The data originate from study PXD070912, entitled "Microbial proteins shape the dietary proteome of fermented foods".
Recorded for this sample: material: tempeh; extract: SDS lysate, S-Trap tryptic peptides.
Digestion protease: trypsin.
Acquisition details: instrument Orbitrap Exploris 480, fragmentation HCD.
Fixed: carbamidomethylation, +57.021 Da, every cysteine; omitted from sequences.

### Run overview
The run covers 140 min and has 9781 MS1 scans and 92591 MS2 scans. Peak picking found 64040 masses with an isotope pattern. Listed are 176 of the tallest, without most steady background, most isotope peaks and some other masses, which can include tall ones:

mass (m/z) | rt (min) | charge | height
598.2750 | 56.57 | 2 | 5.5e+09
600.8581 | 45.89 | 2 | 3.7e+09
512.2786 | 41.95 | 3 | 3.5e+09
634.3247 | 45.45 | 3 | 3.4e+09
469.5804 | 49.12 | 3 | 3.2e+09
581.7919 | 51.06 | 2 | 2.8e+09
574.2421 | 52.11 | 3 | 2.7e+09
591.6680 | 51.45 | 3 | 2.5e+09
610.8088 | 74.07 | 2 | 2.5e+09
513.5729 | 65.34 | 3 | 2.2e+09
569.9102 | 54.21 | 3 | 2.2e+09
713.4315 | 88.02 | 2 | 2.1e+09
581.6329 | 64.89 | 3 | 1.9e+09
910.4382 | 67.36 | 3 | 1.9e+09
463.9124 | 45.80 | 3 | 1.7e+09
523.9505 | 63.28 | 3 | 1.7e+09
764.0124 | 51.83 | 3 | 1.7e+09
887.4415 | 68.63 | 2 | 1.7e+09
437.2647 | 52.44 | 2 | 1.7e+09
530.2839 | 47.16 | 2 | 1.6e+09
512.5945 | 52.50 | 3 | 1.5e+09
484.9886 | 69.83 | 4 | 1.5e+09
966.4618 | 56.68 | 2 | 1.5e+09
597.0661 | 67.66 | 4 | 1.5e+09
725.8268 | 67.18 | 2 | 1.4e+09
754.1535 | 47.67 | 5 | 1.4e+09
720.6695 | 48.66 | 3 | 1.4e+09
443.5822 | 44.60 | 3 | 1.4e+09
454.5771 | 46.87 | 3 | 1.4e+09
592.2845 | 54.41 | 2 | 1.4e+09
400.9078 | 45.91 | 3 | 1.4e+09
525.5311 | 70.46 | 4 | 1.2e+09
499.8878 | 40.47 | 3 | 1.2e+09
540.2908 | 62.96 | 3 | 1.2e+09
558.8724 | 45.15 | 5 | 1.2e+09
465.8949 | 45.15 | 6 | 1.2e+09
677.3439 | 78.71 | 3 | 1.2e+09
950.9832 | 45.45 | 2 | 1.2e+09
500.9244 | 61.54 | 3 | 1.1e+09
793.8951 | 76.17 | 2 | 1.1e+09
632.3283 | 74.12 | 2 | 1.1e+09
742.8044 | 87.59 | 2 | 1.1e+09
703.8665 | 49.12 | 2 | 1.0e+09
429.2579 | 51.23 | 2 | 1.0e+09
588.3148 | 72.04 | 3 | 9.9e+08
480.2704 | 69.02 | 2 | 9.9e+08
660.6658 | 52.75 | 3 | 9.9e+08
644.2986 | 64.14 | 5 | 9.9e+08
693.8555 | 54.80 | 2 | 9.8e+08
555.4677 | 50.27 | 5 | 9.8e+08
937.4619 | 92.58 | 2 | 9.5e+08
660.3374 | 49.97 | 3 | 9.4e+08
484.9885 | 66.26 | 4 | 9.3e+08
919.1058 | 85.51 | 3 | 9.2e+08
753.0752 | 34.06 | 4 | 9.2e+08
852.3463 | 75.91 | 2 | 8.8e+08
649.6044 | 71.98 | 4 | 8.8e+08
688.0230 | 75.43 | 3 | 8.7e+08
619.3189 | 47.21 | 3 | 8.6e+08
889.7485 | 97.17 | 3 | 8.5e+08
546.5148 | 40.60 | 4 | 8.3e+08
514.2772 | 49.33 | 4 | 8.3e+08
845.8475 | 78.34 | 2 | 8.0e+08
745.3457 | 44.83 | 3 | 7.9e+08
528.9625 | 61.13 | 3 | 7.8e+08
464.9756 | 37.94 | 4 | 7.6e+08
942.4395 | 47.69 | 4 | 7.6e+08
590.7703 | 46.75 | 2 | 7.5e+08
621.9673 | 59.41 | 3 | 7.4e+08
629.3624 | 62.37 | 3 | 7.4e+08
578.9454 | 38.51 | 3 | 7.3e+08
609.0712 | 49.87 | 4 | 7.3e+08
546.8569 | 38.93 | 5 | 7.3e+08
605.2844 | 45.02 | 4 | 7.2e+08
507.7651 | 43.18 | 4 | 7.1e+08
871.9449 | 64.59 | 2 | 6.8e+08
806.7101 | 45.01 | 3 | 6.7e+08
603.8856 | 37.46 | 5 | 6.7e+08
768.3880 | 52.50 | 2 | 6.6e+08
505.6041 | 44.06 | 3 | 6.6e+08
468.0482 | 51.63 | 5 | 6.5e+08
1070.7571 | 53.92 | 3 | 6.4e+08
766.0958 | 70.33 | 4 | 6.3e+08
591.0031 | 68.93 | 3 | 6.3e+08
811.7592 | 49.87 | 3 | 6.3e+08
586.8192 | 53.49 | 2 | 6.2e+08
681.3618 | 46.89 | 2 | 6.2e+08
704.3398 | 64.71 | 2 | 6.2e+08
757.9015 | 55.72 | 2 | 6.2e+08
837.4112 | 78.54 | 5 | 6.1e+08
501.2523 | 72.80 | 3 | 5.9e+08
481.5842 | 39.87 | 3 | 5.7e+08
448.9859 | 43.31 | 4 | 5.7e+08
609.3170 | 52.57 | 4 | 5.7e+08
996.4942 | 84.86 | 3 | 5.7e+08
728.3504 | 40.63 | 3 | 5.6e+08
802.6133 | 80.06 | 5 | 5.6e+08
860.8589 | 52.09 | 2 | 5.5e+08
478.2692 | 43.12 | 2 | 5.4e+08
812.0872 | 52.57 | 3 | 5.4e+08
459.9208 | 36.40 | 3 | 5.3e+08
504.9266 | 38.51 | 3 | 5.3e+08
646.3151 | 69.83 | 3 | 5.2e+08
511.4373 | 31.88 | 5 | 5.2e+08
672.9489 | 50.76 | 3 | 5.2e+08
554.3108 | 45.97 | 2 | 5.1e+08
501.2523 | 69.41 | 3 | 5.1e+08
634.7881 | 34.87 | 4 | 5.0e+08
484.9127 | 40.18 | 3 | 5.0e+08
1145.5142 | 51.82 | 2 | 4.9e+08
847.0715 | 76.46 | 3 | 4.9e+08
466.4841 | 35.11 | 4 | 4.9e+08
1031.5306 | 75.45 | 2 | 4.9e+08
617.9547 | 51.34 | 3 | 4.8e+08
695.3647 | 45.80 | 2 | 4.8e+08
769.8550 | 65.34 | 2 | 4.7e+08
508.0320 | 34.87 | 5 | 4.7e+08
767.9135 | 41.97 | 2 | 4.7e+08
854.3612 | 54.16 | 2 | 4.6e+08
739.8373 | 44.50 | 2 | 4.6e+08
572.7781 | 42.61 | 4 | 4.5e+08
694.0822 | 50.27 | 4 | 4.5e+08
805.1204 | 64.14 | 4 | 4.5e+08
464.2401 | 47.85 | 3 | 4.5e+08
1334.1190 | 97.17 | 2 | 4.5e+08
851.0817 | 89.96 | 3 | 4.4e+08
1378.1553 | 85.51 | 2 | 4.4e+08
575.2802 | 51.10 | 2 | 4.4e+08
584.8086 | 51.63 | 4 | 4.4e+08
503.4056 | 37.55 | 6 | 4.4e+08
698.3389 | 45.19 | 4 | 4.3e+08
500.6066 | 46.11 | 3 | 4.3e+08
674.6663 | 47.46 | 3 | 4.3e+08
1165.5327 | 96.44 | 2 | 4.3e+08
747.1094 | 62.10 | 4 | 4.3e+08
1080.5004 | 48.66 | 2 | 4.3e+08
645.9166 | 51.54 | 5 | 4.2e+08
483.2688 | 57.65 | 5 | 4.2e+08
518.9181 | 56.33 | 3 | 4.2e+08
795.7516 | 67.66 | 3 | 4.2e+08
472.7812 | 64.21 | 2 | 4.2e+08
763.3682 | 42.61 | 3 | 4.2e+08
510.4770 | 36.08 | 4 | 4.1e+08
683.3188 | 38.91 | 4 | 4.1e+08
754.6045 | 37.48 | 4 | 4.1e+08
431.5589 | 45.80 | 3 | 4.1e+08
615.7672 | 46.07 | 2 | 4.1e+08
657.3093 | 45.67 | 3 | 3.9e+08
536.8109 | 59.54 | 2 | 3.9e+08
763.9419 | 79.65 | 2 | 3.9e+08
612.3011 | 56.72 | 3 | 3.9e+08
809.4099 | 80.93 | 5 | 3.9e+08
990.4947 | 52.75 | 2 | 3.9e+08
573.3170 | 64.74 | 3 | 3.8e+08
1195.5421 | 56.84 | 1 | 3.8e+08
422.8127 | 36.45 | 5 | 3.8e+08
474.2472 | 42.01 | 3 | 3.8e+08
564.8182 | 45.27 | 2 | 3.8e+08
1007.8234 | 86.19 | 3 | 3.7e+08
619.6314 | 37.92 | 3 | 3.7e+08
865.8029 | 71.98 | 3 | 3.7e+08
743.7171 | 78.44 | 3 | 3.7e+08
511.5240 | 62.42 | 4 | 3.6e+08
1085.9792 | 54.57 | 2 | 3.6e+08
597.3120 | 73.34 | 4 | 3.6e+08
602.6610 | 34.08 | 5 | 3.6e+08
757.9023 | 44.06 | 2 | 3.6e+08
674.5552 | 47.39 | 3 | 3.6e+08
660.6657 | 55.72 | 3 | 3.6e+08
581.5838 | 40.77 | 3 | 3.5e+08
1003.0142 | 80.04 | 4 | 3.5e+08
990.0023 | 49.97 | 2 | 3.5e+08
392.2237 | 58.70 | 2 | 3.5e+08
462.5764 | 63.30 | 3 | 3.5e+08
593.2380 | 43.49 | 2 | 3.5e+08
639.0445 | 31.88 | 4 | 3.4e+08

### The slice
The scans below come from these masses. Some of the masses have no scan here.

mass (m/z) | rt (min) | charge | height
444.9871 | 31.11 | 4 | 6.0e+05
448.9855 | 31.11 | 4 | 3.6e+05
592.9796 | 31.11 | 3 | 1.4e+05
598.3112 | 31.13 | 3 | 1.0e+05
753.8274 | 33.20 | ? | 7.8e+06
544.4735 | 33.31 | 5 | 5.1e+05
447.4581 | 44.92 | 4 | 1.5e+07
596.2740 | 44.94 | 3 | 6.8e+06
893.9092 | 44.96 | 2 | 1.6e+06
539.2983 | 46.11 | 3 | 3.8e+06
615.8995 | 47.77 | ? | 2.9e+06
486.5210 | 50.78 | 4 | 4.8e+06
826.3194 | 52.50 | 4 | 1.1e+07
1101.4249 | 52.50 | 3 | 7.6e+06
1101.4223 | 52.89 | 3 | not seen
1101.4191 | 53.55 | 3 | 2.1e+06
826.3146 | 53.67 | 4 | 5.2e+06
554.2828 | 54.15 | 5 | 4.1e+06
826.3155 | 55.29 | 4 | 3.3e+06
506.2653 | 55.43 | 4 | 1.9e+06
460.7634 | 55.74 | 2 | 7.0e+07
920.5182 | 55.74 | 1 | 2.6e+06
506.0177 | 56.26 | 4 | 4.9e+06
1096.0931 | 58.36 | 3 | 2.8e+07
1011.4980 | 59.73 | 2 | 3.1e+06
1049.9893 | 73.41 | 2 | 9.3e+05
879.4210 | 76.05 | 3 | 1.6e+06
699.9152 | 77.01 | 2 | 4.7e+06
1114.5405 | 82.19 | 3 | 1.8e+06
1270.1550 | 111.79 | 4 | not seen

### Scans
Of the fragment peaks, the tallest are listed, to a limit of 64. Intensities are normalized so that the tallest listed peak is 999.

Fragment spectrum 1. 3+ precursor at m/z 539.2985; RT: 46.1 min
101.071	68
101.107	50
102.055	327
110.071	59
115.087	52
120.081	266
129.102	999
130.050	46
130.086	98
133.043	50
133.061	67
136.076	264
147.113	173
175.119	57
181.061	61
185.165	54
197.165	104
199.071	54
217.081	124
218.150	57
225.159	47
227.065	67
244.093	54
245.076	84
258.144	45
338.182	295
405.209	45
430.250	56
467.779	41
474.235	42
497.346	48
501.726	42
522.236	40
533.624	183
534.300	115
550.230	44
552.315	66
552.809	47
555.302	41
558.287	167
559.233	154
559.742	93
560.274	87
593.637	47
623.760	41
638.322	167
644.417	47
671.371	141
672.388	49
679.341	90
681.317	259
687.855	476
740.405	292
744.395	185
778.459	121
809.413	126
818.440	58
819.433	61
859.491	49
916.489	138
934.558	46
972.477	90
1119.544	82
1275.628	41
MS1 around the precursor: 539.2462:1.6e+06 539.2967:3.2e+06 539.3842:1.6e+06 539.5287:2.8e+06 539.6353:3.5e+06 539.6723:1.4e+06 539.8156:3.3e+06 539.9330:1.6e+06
ID: KIVGVFYKGNEYAK (99%)
Assignments: y1 = 147.113, y2 = 218.150, y6 = 681.317, y7 = 809.413, y7^2+ = 405.209, y8 = 972.477, y9 = 1119.544, y9^2+ = 560.274, y11 = 1275.628, y11^2+ = 638.322, y12^2+ = 687.855, y13^2+ = 744.395, b5 = 497.346, b6 = 644.417, y1-H2O = 129.102, y1-NH3 = 130.086, y12-NH3^2+ = 679.341, b2-NH3 = 225.159, a1 = 101.107, prec-NH3^3+ = 533.624, imm E = 102.055, imm F = 120.081, imm Y = 136.076

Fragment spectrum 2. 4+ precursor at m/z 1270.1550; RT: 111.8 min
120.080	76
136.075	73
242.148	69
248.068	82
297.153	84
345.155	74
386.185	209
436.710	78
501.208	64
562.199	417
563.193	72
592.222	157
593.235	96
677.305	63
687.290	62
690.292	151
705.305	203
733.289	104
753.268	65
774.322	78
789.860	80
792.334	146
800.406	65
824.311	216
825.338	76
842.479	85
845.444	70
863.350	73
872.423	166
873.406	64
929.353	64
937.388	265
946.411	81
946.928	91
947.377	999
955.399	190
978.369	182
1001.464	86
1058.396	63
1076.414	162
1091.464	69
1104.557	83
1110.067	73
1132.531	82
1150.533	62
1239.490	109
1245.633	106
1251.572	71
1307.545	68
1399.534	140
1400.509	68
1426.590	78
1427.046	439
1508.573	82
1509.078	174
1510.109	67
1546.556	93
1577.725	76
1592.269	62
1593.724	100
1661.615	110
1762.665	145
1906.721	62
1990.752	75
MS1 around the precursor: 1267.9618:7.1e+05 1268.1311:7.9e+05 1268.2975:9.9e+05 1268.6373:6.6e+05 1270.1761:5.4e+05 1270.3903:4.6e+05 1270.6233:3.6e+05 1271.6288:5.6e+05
ID: none found

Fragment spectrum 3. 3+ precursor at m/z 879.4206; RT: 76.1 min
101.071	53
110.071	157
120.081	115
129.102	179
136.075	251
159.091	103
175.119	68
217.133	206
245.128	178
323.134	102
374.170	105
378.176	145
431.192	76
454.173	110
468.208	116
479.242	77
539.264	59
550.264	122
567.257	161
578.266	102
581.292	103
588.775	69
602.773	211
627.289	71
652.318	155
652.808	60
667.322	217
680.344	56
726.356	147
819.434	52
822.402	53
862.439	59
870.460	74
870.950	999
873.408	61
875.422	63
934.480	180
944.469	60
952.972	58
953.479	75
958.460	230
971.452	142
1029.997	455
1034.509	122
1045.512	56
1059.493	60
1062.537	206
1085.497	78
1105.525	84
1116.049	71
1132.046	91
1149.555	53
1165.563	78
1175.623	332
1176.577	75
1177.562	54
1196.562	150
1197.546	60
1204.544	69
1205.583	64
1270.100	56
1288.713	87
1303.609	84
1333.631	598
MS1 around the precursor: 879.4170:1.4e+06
ID: PFEGFPFSTGHVPSSGGESSAIANTR (90%)
Assignments: y1 = 175.119, y8 = 819.434, y11 = 1062.537, y12 = 1149.555, y14 = 1333.631, y14^2+ = 667.322, y21^2+ = 1029.997, y23^2+ = 1132.046, y24^2+ = 1196.562, y25^2+ = 1270.100, b2 = 245.128, b3 = 374.170, b4 = 431.192, b5 = 578.266, b11 = 1204.544, b11^2+ = 602.773, b12 = 1303.609, b12^2+ = 652.318, a2 = 217.133, a5 = 550.264, prec-H2O^3+ = 873.408, internal PFSTGH = 627.289, imm H = 110.071, imm F = 120.081

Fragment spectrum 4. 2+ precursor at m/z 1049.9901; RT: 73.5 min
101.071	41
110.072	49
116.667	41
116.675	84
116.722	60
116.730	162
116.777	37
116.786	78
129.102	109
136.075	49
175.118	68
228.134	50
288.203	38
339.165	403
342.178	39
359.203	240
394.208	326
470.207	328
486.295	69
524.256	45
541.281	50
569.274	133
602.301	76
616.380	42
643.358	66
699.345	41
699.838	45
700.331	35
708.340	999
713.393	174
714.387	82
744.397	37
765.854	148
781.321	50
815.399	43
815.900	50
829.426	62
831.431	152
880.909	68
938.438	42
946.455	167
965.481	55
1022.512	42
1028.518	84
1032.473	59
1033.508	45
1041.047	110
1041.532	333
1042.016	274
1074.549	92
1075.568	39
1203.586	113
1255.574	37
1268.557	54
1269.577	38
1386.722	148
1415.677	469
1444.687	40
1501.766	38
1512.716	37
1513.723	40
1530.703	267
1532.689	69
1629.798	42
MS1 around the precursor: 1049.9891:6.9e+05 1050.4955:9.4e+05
ID: [Gln->pyro-Glu]-QLNMVDPDEKDSTGNLPSR (99%)
Assignments: y1 = 175.118, y3 = 359.203, y6 = 643.358, y7 = 744.397, y8 = 831.431, y9 = 946.455, y10 = 1074.549, y11 = 1203.586, y11^2+ = 602.301, y13 = 1415.677, y13^2+ = 708.340, y14 = 1530.703, y14^2+ = 765.854, y16^2+ = 880.909, b3 = 339.165, b4 = 470.207, b5 = 569.274, b11 = 1268.557, y3-NH3 = 342.178, y13-H2O^2+ = 699.345, a5 = 541.281, internal LN = 228.134, imm Q = 101.071

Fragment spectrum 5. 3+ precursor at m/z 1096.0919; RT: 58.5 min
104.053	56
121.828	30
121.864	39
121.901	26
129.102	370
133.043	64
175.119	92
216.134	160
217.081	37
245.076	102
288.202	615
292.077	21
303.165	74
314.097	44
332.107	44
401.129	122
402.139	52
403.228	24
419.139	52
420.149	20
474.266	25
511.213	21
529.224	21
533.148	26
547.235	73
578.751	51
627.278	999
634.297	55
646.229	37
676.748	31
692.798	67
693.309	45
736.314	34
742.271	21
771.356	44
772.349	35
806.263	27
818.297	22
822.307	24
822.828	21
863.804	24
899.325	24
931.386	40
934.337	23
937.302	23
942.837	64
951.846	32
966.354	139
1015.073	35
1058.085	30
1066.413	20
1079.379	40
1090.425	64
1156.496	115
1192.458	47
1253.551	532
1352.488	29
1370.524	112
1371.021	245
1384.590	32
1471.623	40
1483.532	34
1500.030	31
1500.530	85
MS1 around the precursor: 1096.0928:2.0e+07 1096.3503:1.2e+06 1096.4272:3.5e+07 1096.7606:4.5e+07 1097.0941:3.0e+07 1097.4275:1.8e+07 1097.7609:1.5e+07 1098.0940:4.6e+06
ID: DESSKPCCDLCMCTASMPPQCHCADIR (99%)
Assignments: y1 = 175.119, y2 = 288.202, y3 = 403.228, y4 = 474.266, y5 = 634.297, y6 = 771.356, y7 = 931.386, y9 = 1156.496, y9^2+ = 578.751, y10 = 1253.551, y10^2+ = 627.278, y11 = 1384.590, y11^2+ = 692.798, y12 = 1471.623, y12^2+ = 736.314, y22^2+ = 1370.524, b2 = 245.076, b3 = 332.107, b4 = 419.139, b5 = 547.235, b9 = 1079.379, b10 = 1192.458, b11 = 1352.488, b11^2+ = 676.748, b12 = 1483.532, b12^2+ = 742.271, b16^2+ = 951.846, b25^2+ = 1500.030, b3-H2O = 314.097, b4-H2O = 401.129, b5-H2O = 529.224, b14-H2O^2+ = 863.804, b15-H2O^2+ = 899.325, b16-H2O^2+ = 942.837, a2 = 217.081, prec-NH3^3+ = 1090.425, internal SK = 216.134, internal CM = 292.077, internal SSK = 303.165, internal PCCD = 533.148, internal PCCDL = 646.229, internal PCCDLC = 806.263, imm M = 104.053, imm C(cam) = 133.043, y22^2+ iso1 = 1371.021, b25^2+ iso1 = 1500.530

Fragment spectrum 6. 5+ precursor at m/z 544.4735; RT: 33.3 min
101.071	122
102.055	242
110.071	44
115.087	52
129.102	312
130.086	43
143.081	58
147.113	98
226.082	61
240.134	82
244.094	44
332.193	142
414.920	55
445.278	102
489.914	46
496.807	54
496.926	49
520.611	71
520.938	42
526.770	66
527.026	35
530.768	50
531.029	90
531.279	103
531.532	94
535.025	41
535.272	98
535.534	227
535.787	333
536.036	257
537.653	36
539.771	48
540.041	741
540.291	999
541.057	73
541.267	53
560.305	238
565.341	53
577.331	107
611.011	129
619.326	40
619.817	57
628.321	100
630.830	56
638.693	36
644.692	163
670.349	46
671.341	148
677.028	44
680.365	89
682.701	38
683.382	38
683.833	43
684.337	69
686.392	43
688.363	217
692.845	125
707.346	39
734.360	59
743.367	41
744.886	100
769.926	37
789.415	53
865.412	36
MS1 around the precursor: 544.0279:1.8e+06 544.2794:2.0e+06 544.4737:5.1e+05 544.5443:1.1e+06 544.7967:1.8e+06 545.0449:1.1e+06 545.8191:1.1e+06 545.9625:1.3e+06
ID: KKESSSDDSSESEEEKPAPKPVLSK (60%)
Assignments: y1 = 147.113, y14^2+ = 769.926, b2^2+ = 129.102, b5 = 560.305, y1-NH3 = 130.086, prec-NH3^5+ = 541.057, imm E = 102.055

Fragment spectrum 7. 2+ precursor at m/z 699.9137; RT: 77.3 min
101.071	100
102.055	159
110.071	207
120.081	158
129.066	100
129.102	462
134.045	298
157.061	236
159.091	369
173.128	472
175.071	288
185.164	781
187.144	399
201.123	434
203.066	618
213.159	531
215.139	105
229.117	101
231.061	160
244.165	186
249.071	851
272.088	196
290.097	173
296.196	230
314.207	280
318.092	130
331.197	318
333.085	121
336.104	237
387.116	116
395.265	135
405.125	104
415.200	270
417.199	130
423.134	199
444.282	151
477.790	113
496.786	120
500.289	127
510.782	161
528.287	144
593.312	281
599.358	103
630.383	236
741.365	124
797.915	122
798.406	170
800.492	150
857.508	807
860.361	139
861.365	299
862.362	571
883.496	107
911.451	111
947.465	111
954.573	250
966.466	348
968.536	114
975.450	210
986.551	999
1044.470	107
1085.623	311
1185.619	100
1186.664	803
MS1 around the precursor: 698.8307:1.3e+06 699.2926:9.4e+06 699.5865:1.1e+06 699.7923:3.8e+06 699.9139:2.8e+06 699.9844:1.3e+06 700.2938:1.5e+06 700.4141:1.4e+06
ID: IVTVEGGLSVISPK (99%)
Assignments: y2 = 244.165, y3 = 331.197, y4 = 444.282, y6 = 630.383, y8 = 800.492, y9 = 857.508, y10 = 986.551, y11 = 1085.623, y12 = 1186.664, b2 = 213.159, b3 = 314.207, y1-H2O = 129.102, y10-H2O = 968.536, b3-H2O = 296.196, b4-H2O = 395.265, a2 = 185.164, imm E = 102.055

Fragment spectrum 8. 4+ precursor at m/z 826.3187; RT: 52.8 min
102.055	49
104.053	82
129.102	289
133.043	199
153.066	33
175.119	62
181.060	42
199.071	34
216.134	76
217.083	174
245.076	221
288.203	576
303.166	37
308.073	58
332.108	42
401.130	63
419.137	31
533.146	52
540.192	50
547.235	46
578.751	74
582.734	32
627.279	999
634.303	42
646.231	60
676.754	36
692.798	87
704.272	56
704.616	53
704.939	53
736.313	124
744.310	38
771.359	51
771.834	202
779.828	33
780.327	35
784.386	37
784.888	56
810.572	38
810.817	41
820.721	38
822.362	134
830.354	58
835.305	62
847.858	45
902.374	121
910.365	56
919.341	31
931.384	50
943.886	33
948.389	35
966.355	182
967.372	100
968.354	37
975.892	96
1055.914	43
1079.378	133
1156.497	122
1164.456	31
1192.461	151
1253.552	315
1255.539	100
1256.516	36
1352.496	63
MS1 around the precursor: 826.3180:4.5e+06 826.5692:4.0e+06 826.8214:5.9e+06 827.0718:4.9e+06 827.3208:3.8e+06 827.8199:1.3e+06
Against scan 5, this peptide measures about 15.99 Da heavier. Recurring here: that scan's y6, y7, y9, y9^2+, y10, y10^2+, y11^2+ and y12^2+.
ID: DESSKPCCDLCM[Oxidation]CTASMPPQCHCADIR (95%) / DESSKPCCDLCMCTASM[Oxidation]PPQCHCADIR (5%)
The site of the modification is ambiguous.
Assignments (top candidate): y1 = 175.119, y2 = 288.203, y5 = 634.303, y6 = 771.359, y7 = 931.384, y9 = 1156.497, y9^2+ = 578.751, y10 = 1253.552, y10^2+ = 627.279, y11^2+ = 692.798, y12^2+ = 736.313, y13^2+ = 771.834, y14^2+ = 822.362, y15^2+ = 902.374, y16^2+ = 975.892, y17^2+ = 1055.914, y17^3+ = 704.272, y22^3+ = 919.341, b2 = 245.076, b3 = 332.108, b4 = 419.137, b5 = 547.235, b9 = 1079.378, b9^2+ = 540.192, b10 = 1192.461, b11 = 1352.496, b11^2+ = 676.754, y16-CH4SO^2+ = 943.886, y16-NH3^2+ = 967.372, b4-H2O = 401.130, a2 = 217.083, internal SK = 216.134, internal SSK = 303.166, internal CM[Oxidation] = 308.073, internal PCCD = 533.146, internal PCCDL = 646.231, imm E = 102.055, imm M = 104.053, imm C(cam) = 133.043

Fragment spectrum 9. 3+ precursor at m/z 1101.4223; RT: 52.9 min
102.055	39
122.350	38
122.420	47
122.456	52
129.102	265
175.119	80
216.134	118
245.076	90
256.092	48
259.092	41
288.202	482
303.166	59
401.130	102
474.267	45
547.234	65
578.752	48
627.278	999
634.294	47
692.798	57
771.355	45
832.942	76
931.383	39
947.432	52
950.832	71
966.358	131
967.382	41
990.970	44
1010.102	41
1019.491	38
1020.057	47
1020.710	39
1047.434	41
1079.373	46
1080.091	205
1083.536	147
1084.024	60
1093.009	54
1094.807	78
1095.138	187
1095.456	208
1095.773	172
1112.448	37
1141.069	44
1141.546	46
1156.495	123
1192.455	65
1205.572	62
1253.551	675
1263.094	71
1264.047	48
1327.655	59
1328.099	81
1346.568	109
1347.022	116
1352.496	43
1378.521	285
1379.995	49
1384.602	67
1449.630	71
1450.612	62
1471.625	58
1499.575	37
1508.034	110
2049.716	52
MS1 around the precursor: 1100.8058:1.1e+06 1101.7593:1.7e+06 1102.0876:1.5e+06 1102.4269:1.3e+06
Same neutral mass as scan 8, at another charge and at about the same time. Shared peaks include scan 8's y5, y6, y7, y9, y9^2+, y10, y10^2+ and y11^2+.
ID: DESSKPCCDLCM[Oxidation]CTASMPPQCHCADIR (99%)
Assignments: y1 = 175.119, y2 = 288.202, y4 = 474.267, y5 = 634.294, y6 = 771.355, y7 = 931.383, y9 = 1156.495, y9^2+ = 578.752, y10 = 1253.551, y10^2+ = 627.278, y11^2+ = 692.798, y12 = 1471.625, y18^2+ = 1112.448, y22^2+ = 1378.521, b2 = 245.076, b5 = 547.234, b9 = 1079.373, b10 = 1192.455, b11 = 1352.496, b17 = 2049.716, b25^2+ = 1508.034, y16-NH3^2+ = 967.382, b4-H2O = 401.130, b16-H2O^2+ = 950.832, prec-CH4SO^3+ = 1080.091, internal SK = 216.134, internal SSK = 303.166, imm E = 102.055

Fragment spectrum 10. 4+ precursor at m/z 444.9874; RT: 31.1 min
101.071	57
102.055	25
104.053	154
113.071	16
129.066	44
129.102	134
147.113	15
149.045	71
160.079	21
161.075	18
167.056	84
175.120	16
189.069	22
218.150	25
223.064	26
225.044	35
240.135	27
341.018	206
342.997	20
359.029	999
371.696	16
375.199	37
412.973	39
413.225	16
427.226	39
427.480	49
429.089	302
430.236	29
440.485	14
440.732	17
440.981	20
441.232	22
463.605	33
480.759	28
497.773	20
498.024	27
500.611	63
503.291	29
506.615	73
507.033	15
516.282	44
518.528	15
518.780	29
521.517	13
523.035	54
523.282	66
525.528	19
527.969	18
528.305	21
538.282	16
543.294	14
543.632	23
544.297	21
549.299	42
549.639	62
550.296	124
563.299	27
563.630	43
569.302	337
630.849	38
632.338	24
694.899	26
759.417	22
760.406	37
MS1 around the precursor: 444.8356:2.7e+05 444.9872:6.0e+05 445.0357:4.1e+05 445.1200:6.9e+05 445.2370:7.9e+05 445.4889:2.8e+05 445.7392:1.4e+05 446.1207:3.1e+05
ID: AGMEKTKATVQEKAER (99%)
Assignments: y1 = 175.120, y3 = 375.199, y4 = 503.291, y5 = 632.338, y6 = 760.406, y7^2+ = 430.236, y8^2+ = 480.759, y9^2+ = 516.282, y11^2+ = 630.849, y12^2+ = 694.899, y12^3+ = 463.605, y13^2+ = 759.417, y13^3+ = 506.615, y14^3+ = 550.296, y14^4+ = 412.973, y15^3+ = 569.302, y15^4+ = 427.226, b2 = 129.066, y6-H2O^2+ = 371.696, a2 = 101.071, prec-H2O^4+ = 440.485, prec-NH3^4+ = 440.732, imm E = 102.055, imm M = 104.053, y14^4+ iso1 = 413.225, y15^4+ iso1 = 427.480, prec-NH3^4+ iso1 = 440.981, prec-NH3^4+ iso2 = 441.232

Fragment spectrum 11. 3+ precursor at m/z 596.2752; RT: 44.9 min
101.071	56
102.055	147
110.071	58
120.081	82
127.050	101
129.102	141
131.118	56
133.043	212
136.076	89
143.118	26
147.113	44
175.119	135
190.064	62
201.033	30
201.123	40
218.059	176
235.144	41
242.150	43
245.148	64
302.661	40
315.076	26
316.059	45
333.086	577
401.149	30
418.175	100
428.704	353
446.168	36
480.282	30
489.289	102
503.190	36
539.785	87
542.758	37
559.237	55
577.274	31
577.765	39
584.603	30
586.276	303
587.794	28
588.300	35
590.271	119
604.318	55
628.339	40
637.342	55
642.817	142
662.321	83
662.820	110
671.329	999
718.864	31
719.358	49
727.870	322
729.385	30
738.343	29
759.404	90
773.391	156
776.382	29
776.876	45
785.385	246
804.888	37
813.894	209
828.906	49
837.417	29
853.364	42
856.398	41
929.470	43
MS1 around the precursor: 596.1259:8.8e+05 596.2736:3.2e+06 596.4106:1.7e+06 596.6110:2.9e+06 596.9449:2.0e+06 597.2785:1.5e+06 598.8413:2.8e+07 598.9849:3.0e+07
ID: CGDIGISIDHDDGTRR (99%)
Assignments: y1 = 175.119, y4 = 489.289, y4^2+ = 245.148, y5 = 604.318, y5^2+ = 302.661, y7 = 856.398, y7^2+ = 428.704, y9^2+ = 542.758, y10^2+ = 586.276, y11^2+ = 642.817, y12^2+ = 671.329, y13^2+ = 727.870, y14^2+ = 785.385, y15^2+ = 813.894, b2 = 218.059, b3 = 333.086, b4 = 446.168, b5 = 503.190, y10-H2O^2+ = 577.274, y10-NH3^2+ = 577.765, y12-H2O^2+ = 662.321, y12-NH3^2+ = 662.820, y13-H2O^2+ = 718.864, y13-NH3^2+ = 719.358, y14-H2O^2+ = 776.382, y14-NH3^2+ = 776.876, y15-H2O^2+ = 804.888, b3-H2O = 315.076, a1 = 133.043, a2 = 190.064, a4 = 418.175, prec-H2O^3+ = 590.271, internal IS = 201.123, imm H = 110.071

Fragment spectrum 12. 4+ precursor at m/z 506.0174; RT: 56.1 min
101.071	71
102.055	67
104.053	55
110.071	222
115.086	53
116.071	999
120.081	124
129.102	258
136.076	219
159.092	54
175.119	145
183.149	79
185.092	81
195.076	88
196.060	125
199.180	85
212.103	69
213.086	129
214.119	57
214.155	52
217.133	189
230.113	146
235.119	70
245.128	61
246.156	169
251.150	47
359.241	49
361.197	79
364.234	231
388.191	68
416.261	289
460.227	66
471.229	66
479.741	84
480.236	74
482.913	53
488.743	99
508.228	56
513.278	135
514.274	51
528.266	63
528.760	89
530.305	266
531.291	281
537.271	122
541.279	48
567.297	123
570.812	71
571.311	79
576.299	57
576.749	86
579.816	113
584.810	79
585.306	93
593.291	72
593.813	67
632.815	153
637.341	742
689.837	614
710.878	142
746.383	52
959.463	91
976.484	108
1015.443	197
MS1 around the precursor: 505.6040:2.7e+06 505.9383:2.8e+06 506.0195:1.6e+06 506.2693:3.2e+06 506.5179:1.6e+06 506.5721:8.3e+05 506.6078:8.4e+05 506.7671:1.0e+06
ID: LLHPHYRDTMNINGLAR (99%)
Assignments: y1 = 175.119, y2 = 246.156, y3 = 359.241, y4 = 416.261, y5 = 530.305, b3 = 364.234, b9^2+ = 567.297, b10^2+ = 632.815, b11^2+ = 689.837, b11^3+ = 460.227, b12^2+ = 746.383, y5-NH3 = 513.278, a2 = 199.180, imm M = 104.053, imm H = 110.071, imm Y = 136.076

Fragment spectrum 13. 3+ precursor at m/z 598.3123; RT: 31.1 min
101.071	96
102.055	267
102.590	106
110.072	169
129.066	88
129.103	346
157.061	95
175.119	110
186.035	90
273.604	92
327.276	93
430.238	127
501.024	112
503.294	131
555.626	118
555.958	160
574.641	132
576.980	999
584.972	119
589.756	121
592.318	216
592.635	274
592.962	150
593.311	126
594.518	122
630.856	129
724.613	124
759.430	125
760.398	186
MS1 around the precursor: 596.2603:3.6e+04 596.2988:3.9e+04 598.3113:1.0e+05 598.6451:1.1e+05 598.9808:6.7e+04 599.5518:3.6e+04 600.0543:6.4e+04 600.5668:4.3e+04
Against scan 10, the neutral mass is about 15.99 Da heavier. The peaks in common include scan 10's b2, y1, y4, y6, y7^2+, y11^2+ and y13^2+. Shifted by that mass, divided by the ion's charge: scan 10's y14^3+ to 555.626.
ID: AGM[Oxidation]EKTKATVQEKAER (90%)
Assignments: y1 = 175.119, y4 = 503.294, y6 = 760.398, y7^2+ = 430.238, y11^2+ = 630.856, y13^2+ = 759.430, y14^3+ = 555.626, b2 = 129.066, a2 = 101.071, prec-CH4SO^3+ = 576.980, prec-H2O^3+ = 592.318, prec-NH3^3+ = 592.635, imm E = 102.055, y14^3+ iso1 = 555.958

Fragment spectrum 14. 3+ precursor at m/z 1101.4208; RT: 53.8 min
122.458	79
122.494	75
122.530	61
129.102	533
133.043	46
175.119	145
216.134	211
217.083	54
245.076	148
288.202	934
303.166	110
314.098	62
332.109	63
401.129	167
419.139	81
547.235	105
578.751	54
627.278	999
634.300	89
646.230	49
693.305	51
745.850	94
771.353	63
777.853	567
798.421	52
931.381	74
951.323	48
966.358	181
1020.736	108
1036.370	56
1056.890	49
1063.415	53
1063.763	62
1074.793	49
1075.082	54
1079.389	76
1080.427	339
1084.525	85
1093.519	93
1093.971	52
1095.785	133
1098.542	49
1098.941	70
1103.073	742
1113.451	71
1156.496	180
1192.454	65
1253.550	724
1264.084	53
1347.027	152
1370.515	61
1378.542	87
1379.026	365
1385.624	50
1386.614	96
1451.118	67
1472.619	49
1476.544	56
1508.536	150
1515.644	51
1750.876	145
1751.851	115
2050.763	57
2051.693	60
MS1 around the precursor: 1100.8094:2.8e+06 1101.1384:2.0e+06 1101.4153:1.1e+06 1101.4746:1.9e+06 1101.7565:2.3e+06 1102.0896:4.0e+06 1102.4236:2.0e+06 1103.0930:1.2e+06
Same precursor as scan 9. Recurring here: scan 9's y2, y5, y6, y7, y9, y9^2+, y10 and y10^2+.
ID: DESSKPCCDLCM[Oxidation]CTASMPPQCHCADIR (60%) / DESSKPCCDLCMCTASM[Oxidation]PPQCHCADIR (40%)
The site of the modification is ambiguous.
Assignments (top candidate): y1 = 175.119, y2 = 288.202, y5 = 634.300, y6 = 771.353, y7 = 931.381, y9 = 1156.496, y9^2+ = 578.751, y10 = 1253.550, y10^2+ = 627.278, b2 = 245.076, b3 = 332.109, b4 = 419.139, b5 = 547.235, b10 = 1192.454, b3-H2O = 314.098, b4-H2O = 401.129, b16-NH3^2+ = 951.323, a2 = 217.083, internal SK = 216.134, internal SSK = 303.166, internal PCCDL = 646.230, imm C(cam) = 133.043

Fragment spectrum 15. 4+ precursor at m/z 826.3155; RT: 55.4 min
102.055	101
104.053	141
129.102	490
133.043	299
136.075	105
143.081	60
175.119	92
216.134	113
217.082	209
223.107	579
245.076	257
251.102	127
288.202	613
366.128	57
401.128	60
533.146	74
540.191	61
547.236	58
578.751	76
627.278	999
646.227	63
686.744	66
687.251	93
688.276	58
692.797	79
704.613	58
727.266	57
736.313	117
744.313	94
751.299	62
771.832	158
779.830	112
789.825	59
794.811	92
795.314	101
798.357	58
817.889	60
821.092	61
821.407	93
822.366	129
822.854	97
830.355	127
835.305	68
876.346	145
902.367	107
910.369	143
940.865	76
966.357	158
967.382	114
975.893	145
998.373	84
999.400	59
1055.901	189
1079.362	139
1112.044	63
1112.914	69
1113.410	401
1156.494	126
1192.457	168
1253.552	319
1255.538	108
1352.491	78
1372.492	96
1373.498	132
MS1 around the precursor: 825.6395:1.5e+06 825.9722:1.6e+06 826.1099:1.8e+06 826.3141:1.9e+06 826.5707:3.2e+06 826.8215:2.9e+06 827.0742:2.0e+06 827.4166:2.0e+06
ID: DESSKPCCDLCM[Oxidation]CTASMPPQCHCADIR (50%) / DESSKPCCDLCMCTASM[Oxidation]PPQCHCADIR (50%)
The site of the modification is ambiguous.
Assignments (top candidate): y1 = 175.119, y2 = 288.202, y9 = 1156.494, y9^2+ = 578.751, y10 = 1253.552, y10^2+ = 627.278, y11^2+ = 692.797, y12^2+ = 736.313, y13^2+ = 771.832, y15^2+ = 902.367, y16^2+ = 975.893, y17^2+ = 1055.901, b2 = 245.076, b5 = 547.236, b9^2+ = 540.191, b10 = 1192.457, b11 = 1352.491, y16-NH3^2+ = 967.382, b4-H2O = 401.128, b19-H2O^2+ = 1113.410, a2 = 217.082, internal SK = 216.134, internal PCCD = 533.146, internal PCCDL = 646.227, imm E = 102.055, imm M = 104.053, imm C(cam) = 133.043

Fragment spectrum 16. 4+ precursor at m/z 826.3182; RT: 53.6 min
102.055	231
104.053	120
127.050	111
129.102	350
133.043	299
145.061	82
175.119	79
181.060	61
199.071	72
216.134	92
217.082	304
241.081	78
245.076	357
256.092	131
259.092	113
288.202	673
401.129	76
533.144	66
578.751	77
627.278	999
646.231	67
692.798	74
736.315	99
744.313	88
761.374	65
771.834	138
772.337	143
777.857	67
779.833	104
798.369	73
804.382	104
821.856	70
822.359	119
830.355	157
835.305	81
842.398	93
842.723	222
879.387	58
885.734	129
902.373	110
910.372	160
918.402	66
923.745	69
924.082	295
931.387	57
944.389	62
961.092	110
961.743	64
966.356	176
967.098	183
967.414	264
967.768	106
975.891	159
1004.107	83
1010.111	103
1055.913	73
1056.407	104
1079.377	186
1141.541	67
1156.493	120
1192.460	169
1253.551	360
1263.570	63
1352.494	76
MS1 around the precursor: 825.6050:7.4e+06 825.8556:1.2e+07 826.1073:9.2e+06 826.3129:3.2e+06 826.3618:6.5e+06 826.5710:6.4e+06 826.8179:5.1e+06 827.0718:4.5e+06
The same neutral mass as scan 9, in a different charge state. Recurring here: that scan's y1, y2, y7, y9, y9^2+, y10, y10^2+ and y11^2+.
ID: DESSKPCCDLCM[Oxidation]CTASMPPQCHCADIR (80%) / DESSKPCCDLCMCTASM[Oxidation]PPQCHCADIR (20%)
The site of the modification is ambiguous.
Assignments (top candidate): y1 = 175.119, y2 = 288.202, y7 = 931.387, y9 = 1156.493, y9^2+ = 578.751, y10 = 1253.551, y10^2+ = 627.278, y11^2+ = 692.798, y12^2+ = 736.315, y13^2+ = 771.834, y14^2+ = 822.359, y15^2+ = 902.373, y16^2+ = 975.891, y17^2+ = 1055.913, b2 = 245.076, b9 = 1079.377, b10 = 1192.460, b11 = 1352.494, b4-H2O = 401.129, a2 = 217.082, internal SK = 216.134, internal PCCDL = 646.231, imm E = 102.055, imm M = 104.053, imm C(cam) = 133.043, y13^2+ iso1 = 772.337, y17^2+ iso1 = 1056.407

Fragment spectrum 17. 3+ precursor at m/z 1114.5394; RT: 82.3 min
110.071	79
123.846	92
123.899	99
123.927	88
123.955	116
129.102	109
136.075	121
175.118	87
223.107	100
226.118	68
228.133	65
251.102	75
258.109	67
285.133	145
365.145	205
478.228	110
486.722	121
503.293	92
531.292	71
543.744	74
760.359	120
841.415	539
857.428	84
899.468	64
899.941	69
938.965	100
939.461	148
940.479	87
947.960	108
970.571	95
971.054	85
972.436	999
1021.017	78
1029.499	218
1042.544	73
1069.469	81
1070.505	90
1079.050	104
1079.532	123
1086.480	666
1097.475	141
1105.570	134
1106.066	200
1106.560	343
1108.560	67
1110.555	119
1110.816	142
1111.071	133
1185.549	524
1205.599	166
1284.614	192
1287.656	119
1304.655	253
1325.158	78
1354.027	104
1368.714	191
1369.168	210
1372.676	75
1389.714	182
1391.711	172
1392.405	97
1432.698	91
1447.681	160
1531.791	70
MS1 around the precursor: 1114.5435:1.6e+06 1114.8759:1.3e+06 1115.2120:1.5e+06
ID: SYNLQSGDALRVPAGTTYYVVNPDNDENLR (90%)
Assignments: y1 = 175.118, y4 = 531.292, y6 = 760.359, y8 = 972.436, y8^2+ = 486.722, y9 = 1086.480, y9^2+ = 543.744, y10 = 1185.549, y11 = 1284.614, y12 = 1447.681, y24^2+ = 1325.158, y26^2+ = 1432.698, b2 = 251.102, b3 = 365.145, b4 = 478.228, b11 = 1205.599, b12 = 1304.655, b18^2+ = 947.960, b19^2+ = 1029.499, y9-NH3 = 1069.469, b17-H2O^2+ = 857.428, b18-H2O^2+ = 938.965, b18-NH3^2+ = 939.461, b20-NH3^2+ = 1070.505, a2 = 223.107, internal PAG = 226.118, internal NL = 228.133, imm Y = 136.075

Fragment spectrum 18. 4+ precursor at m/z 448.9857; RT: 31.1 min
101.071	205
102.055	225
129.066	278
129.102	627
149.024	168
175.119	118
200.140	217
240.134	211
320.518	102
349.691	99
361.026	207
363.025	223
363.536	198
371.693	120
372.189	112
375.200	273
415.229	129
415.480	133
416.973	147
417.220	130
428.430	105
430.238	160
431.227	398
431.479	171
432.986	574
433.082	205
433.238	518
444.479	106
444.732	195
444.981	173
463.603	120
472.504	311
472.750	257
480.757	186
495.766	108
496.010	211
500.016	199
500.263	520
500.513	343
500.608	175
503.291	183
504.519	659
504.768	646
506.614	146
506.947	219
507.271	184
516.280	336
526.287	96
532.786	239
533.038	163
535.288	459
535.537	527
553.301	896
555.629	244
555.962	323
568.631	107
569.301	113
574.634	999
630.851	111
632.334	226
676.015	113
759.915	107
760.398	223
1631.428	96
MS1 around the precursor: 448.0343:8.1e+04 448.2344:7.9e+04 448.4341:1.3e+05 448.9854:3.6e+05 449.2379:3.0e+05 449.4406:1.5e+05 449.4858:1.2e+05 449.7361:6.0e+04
The same neutral mass as scan 13, in a different charge state and at about the same time. Shared peaks include scan 13's b2, y1, y4, y6, y7^2+, y11^2+ and y14^3+.
ID: AGM[Oxidation]EKTKATVQEKAER (99%)
Assignments: y1 = 175.119, y3 = 375.200, y4 = 503.291, y5 = 632.334, y6 = 760.398, y7^2+ = 430.238, y8^2+ = 480.757, y9^2+ = 516.280, y11^2+ = 630.851, y12^3+ = 463.603, y13^3+ = 506.614, y14^3+ = 555.629, y14^4+ = 416.973, y15^3+ = 574.634, y15^4+ = 431.227, b2 = 129.066, b8^2+ = 417.220, y6-H2O^2+ = 371.693, y6-NH3^2+ = 372.189, y9-H2O^2+ = 507.271, a2 = 101.071, prec-CH4SO^4+ = 432.986, prec-H2O^4+ = 444.479, prec-NH3^4+ = 444.732, imm E = 102.055, y15^4+ iso1 = 431.479, prec-CH4SO^4+ iso1 = 433.238, prec-NH3^4+ iso1 = 444.981, y13^3+ iso1 = 506.947, y14^3+ iso1 = 555.962

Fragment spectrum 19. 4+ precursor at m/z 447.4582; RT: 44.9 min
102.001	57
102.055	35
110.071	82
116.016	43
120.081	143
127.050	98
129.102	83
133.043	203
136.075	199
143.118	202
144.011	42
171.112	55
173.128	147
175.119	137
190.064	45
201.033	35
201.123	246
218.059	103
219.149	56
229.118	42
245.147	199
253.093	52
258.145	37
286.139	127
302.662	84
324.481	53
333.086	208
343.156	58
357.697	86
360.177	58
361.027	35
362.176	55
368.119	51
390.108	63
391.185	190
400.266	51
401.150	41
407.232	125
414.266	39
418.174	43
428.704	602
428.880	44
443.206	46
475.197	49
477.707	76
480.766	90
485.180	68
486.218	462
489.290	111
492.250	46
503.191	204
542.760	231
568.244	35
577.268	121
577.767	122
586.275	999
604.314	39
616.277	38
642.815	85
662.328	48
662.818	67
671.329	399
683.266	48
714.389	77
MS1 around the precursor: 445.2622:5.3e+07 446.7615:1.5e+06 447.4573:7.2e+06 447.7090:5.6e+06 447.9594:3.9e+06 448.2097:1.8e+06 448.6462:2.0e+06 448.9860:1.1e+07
The same neutral mass as scan 11, in a different charge state and at about the same time. Shared peaks include that scan's y4^2+, y5, y5^2+, y7^2+, y9^2+, y10^2+, y11^2+ and y12^2+.
ID: CGDIGISIDHDDGTRR (99%)
Assignments: y1 = 175.119, y4 = 489.290, y4^2+ = 245.147, y5 = 604.314, y5^2+ = 302.662, y6^2+ = 360.177, y7^2+ = 428.704, y7^3+ = 286.139, y8^2+ = 486.218, y8^3+ = 324.481, y9^2+ = 542.760, y9^3+ = 362.176, y10^2+ = 586.275, y10^3+ = 391.185, y11^2+ = 642.815, y11^3+ = 428.880, y12^2+ = 671.329, b2 = 218.059, b3 = 333.086, b5 = 503.191, b6 = 616.277, y8-NH3^2+ = 477.707, y10-H2O^2+ = 577.268, y10-NH3^2+ = 577.767, y12-H2O^2+ = 662.328, y12-NH3^2+ = 662.818, b5-H2O = 485.180, a1 = 133.043, a2 = 190.064, a5 = 475.197, prec-NH3^4+ = 443.206, internal IG-CO = 143.118, internal IG = 171.112, internal IS-CO = 173.128, internal IS = 201.123, internal DI = 229.118, internal DH = 253.093, internal GIS = 258.145, internal DHD = 368.119, imm H = 110.071

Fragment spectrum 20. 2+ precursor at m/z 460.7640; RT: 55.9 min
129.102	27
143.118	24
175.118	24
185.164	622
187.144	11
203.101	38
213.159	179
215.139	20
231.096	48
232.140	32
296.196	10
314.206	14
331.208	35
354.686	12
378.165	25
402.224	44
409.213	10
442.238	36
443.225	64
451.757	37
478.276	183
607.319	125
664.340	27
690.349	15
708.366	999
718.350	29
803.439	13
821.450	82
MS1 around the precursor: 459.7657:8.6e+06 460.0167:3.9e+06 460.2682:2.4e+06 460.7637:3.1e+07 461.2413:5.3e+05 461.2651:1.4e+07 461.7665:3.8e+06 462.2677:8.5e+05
ID: VITEFVGR (99%)
Assignments: y1 = 175.118, y2 = 232.140, y3 = 331.208, y4 = 478.276, y5 = 607.319, y6 = 708.366, y6^2+ = 354.686, y7 = 821.450, b2 = 213.159, b3 = 314.206, y6-H2O = 690.349, y7-H2O = 803.439, y7-H2O^2+ = 402.224, b3-H2O = 296.196, a2 = 185.164, prec-H2O^2+ = 451.757, internal IT-CO = 187.144, internal TE-CO = 203.101, internal IT = 215.139, internal TE = 231.096, internal TEF = 378.165

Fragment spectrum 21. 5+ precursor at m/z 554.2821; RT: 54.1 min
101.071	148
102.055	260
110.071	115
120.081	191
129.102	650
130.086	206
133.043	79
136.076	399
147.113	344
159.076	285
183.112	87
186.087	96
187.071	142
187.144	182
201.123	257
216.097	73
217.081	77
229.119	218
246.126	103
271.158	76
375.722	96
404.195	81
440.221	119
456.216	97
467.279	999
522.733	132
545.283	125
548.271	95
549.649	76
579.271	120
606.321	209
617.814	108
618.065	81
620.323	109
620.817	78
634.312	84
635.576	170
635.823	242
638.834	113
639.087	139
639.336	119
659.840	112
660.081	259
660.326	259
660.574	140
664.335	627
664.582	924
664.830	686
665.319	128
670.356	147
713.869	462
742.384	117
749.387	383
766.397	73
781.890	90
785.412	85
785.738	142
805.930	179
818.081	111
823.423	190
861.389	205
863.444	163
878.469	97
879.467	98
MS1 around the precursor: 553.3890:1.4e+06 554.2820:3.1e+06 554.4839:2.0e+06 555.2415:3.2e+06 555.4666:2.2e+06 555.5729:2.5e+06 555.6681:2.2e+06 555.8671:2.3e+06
ID: IDANEEKNKDLASQYDVRGYPTIK (99%)
Assignments: y1 = 147.113, y8^2+ = 467.279, y10^2+ = 606.321, y11^2+ = 670.356, y12^2+ = 713.869, y13^2+ = 749.387, y14^2+ = 805.930, y15^2+ = 863.444, y19^3+ = 742.384, y20^3+ = 785.412, y21^3+ = 823.423, b2 = 229.119, b10^2+ = 579.271, b11^2+ = 635.823, y1-H2O = 129.102, y1-NH3 = 130.086, a2 = 201.123, imm Q = 101.071, imm E = 102.055, imm Y = 136.076

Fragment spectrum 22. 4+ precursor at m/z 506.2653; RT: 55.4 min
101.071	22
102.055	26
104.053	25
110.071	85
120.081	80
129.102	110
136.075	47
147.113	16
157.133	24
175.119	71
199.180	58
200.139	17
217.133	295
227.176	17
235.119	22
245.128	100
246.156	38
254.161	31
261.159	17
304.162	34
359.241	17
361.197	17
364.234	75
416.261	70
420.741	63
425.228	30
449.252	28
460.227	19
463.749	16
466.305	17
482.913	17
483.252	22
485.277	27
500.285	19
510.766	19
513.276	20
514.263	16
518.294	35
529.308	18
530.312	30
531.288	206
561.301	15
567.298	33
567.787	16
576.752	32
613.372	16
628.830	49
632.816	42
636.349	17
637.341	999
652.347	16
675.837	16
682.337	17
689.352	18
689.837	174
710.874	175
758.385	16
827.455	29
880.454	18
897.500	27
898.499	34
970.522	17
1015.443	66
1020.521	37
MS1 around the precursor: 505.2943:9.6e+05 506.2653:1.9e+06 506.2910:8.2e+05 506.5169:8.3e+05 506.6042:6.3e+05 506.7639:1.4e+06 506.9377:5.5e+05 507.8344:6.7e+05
Compared with scan 12, the neutral mass is about 0.99 Da heavier. The peaks in common include scan 12's b9^2+, b10^2+, b11^2+, b11^3+, y1, y2, y3 and y4. Moved by the same mass: that scan's y5 to 531.288.
ID: LLHPHYRDTMNIN[Deamidated]GLAR (98%)
Assignments: y1 = 175.119, y2 = 246.156, y3 = 359.241, y4 = 416.261, y5 = 531.288, b2 = 227.176, b3 = 364.234, b9^2+ = 567.298, b10^2+ = 632.816, b11^2+ = 689.837, b11^3+ = 460.227, y5-NH3 = 514.263, a2 = 199.180, imm M = 104.053, imm H = 110.071, imm Y = 136.075

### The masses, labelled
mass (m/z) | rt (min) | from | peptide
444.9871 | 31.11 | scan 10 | AGMEKTKATVQEKAER
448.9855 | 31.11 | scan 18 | AGM[Oxidation]EKTKATVQEKAER
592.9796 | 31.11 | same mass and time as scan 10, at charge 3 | AGMEKTKATVQEKAER
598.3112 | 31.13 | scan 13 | AGM[Oxidation]EKTKATVQEKAER
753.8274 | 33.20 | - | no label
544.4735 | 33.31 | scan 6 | KKESSSDDSSESEEEKPAPKPVLSK (uncertain)
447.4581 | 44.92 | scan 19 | CGDIGISIDHDDGTRR
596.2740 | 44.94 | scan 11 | CGDIGISIDHDDGTRR
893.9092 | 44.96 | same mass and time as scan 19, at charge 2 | CGDIGISIDHDDGTRR
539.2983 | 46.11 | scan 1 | KIVGVFYKGNEYAK
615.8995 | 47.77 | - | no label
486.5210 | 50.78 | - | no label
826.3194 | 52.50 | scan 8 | DESSKPCCDLCM[Oxidation]CTASMPPQCHCADIR (site uncertain)
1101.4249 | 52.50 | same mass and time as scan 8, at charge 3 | DESSKPCCDLCM[Oxidation]CTASMPPQCHCADIR (site uncertain)
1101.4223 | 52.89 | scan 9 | DESSKPCCDLCM[Oxidation]CTASMPPQCHCADIR
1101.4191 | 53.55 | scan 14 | DESSKPCCDLCM[Oxidation]CTASMPPQCHCADIR (site uncertain)
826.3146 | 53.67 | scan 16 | DESSKPCCDLCM[Oxidation]CTASMPPQCHCADIR (site uncertain)
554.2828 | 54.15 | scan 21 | IDANEEKNKDLASQYDVRGYPTIK
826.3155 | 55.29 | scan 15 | DESSKPCCDLCM[Oxidation]CTASMPPQCHCADIR (site uncertain)
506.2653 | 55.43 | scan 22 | LLHPHYRDTMNIN[Deamidated]GLAR
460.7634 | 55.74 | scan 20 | VITEFVGR
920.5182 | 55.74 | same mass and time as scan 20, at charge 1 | VITEFVGR
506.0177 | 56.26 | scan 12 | LLHPHYRDTMNINGLAR
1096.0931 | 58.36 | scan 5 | DESSKPCCDLCMCTASMPPQCHCADIR
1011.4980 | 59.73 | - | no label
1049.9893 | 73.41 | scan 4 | [Gln->pyro-Glu]-QLNMVDPDEKDSTGNLPSR
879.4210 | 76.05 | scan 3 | PFEGFPFSTGHVPSSGGESSAIANTR
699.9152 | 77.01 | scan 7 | IVTVEGGLSVISPK
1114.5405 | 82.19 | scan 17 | SYNLQSGDALRVPAGTTYYVVNPDNDENLR
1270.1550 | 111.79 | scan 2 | no label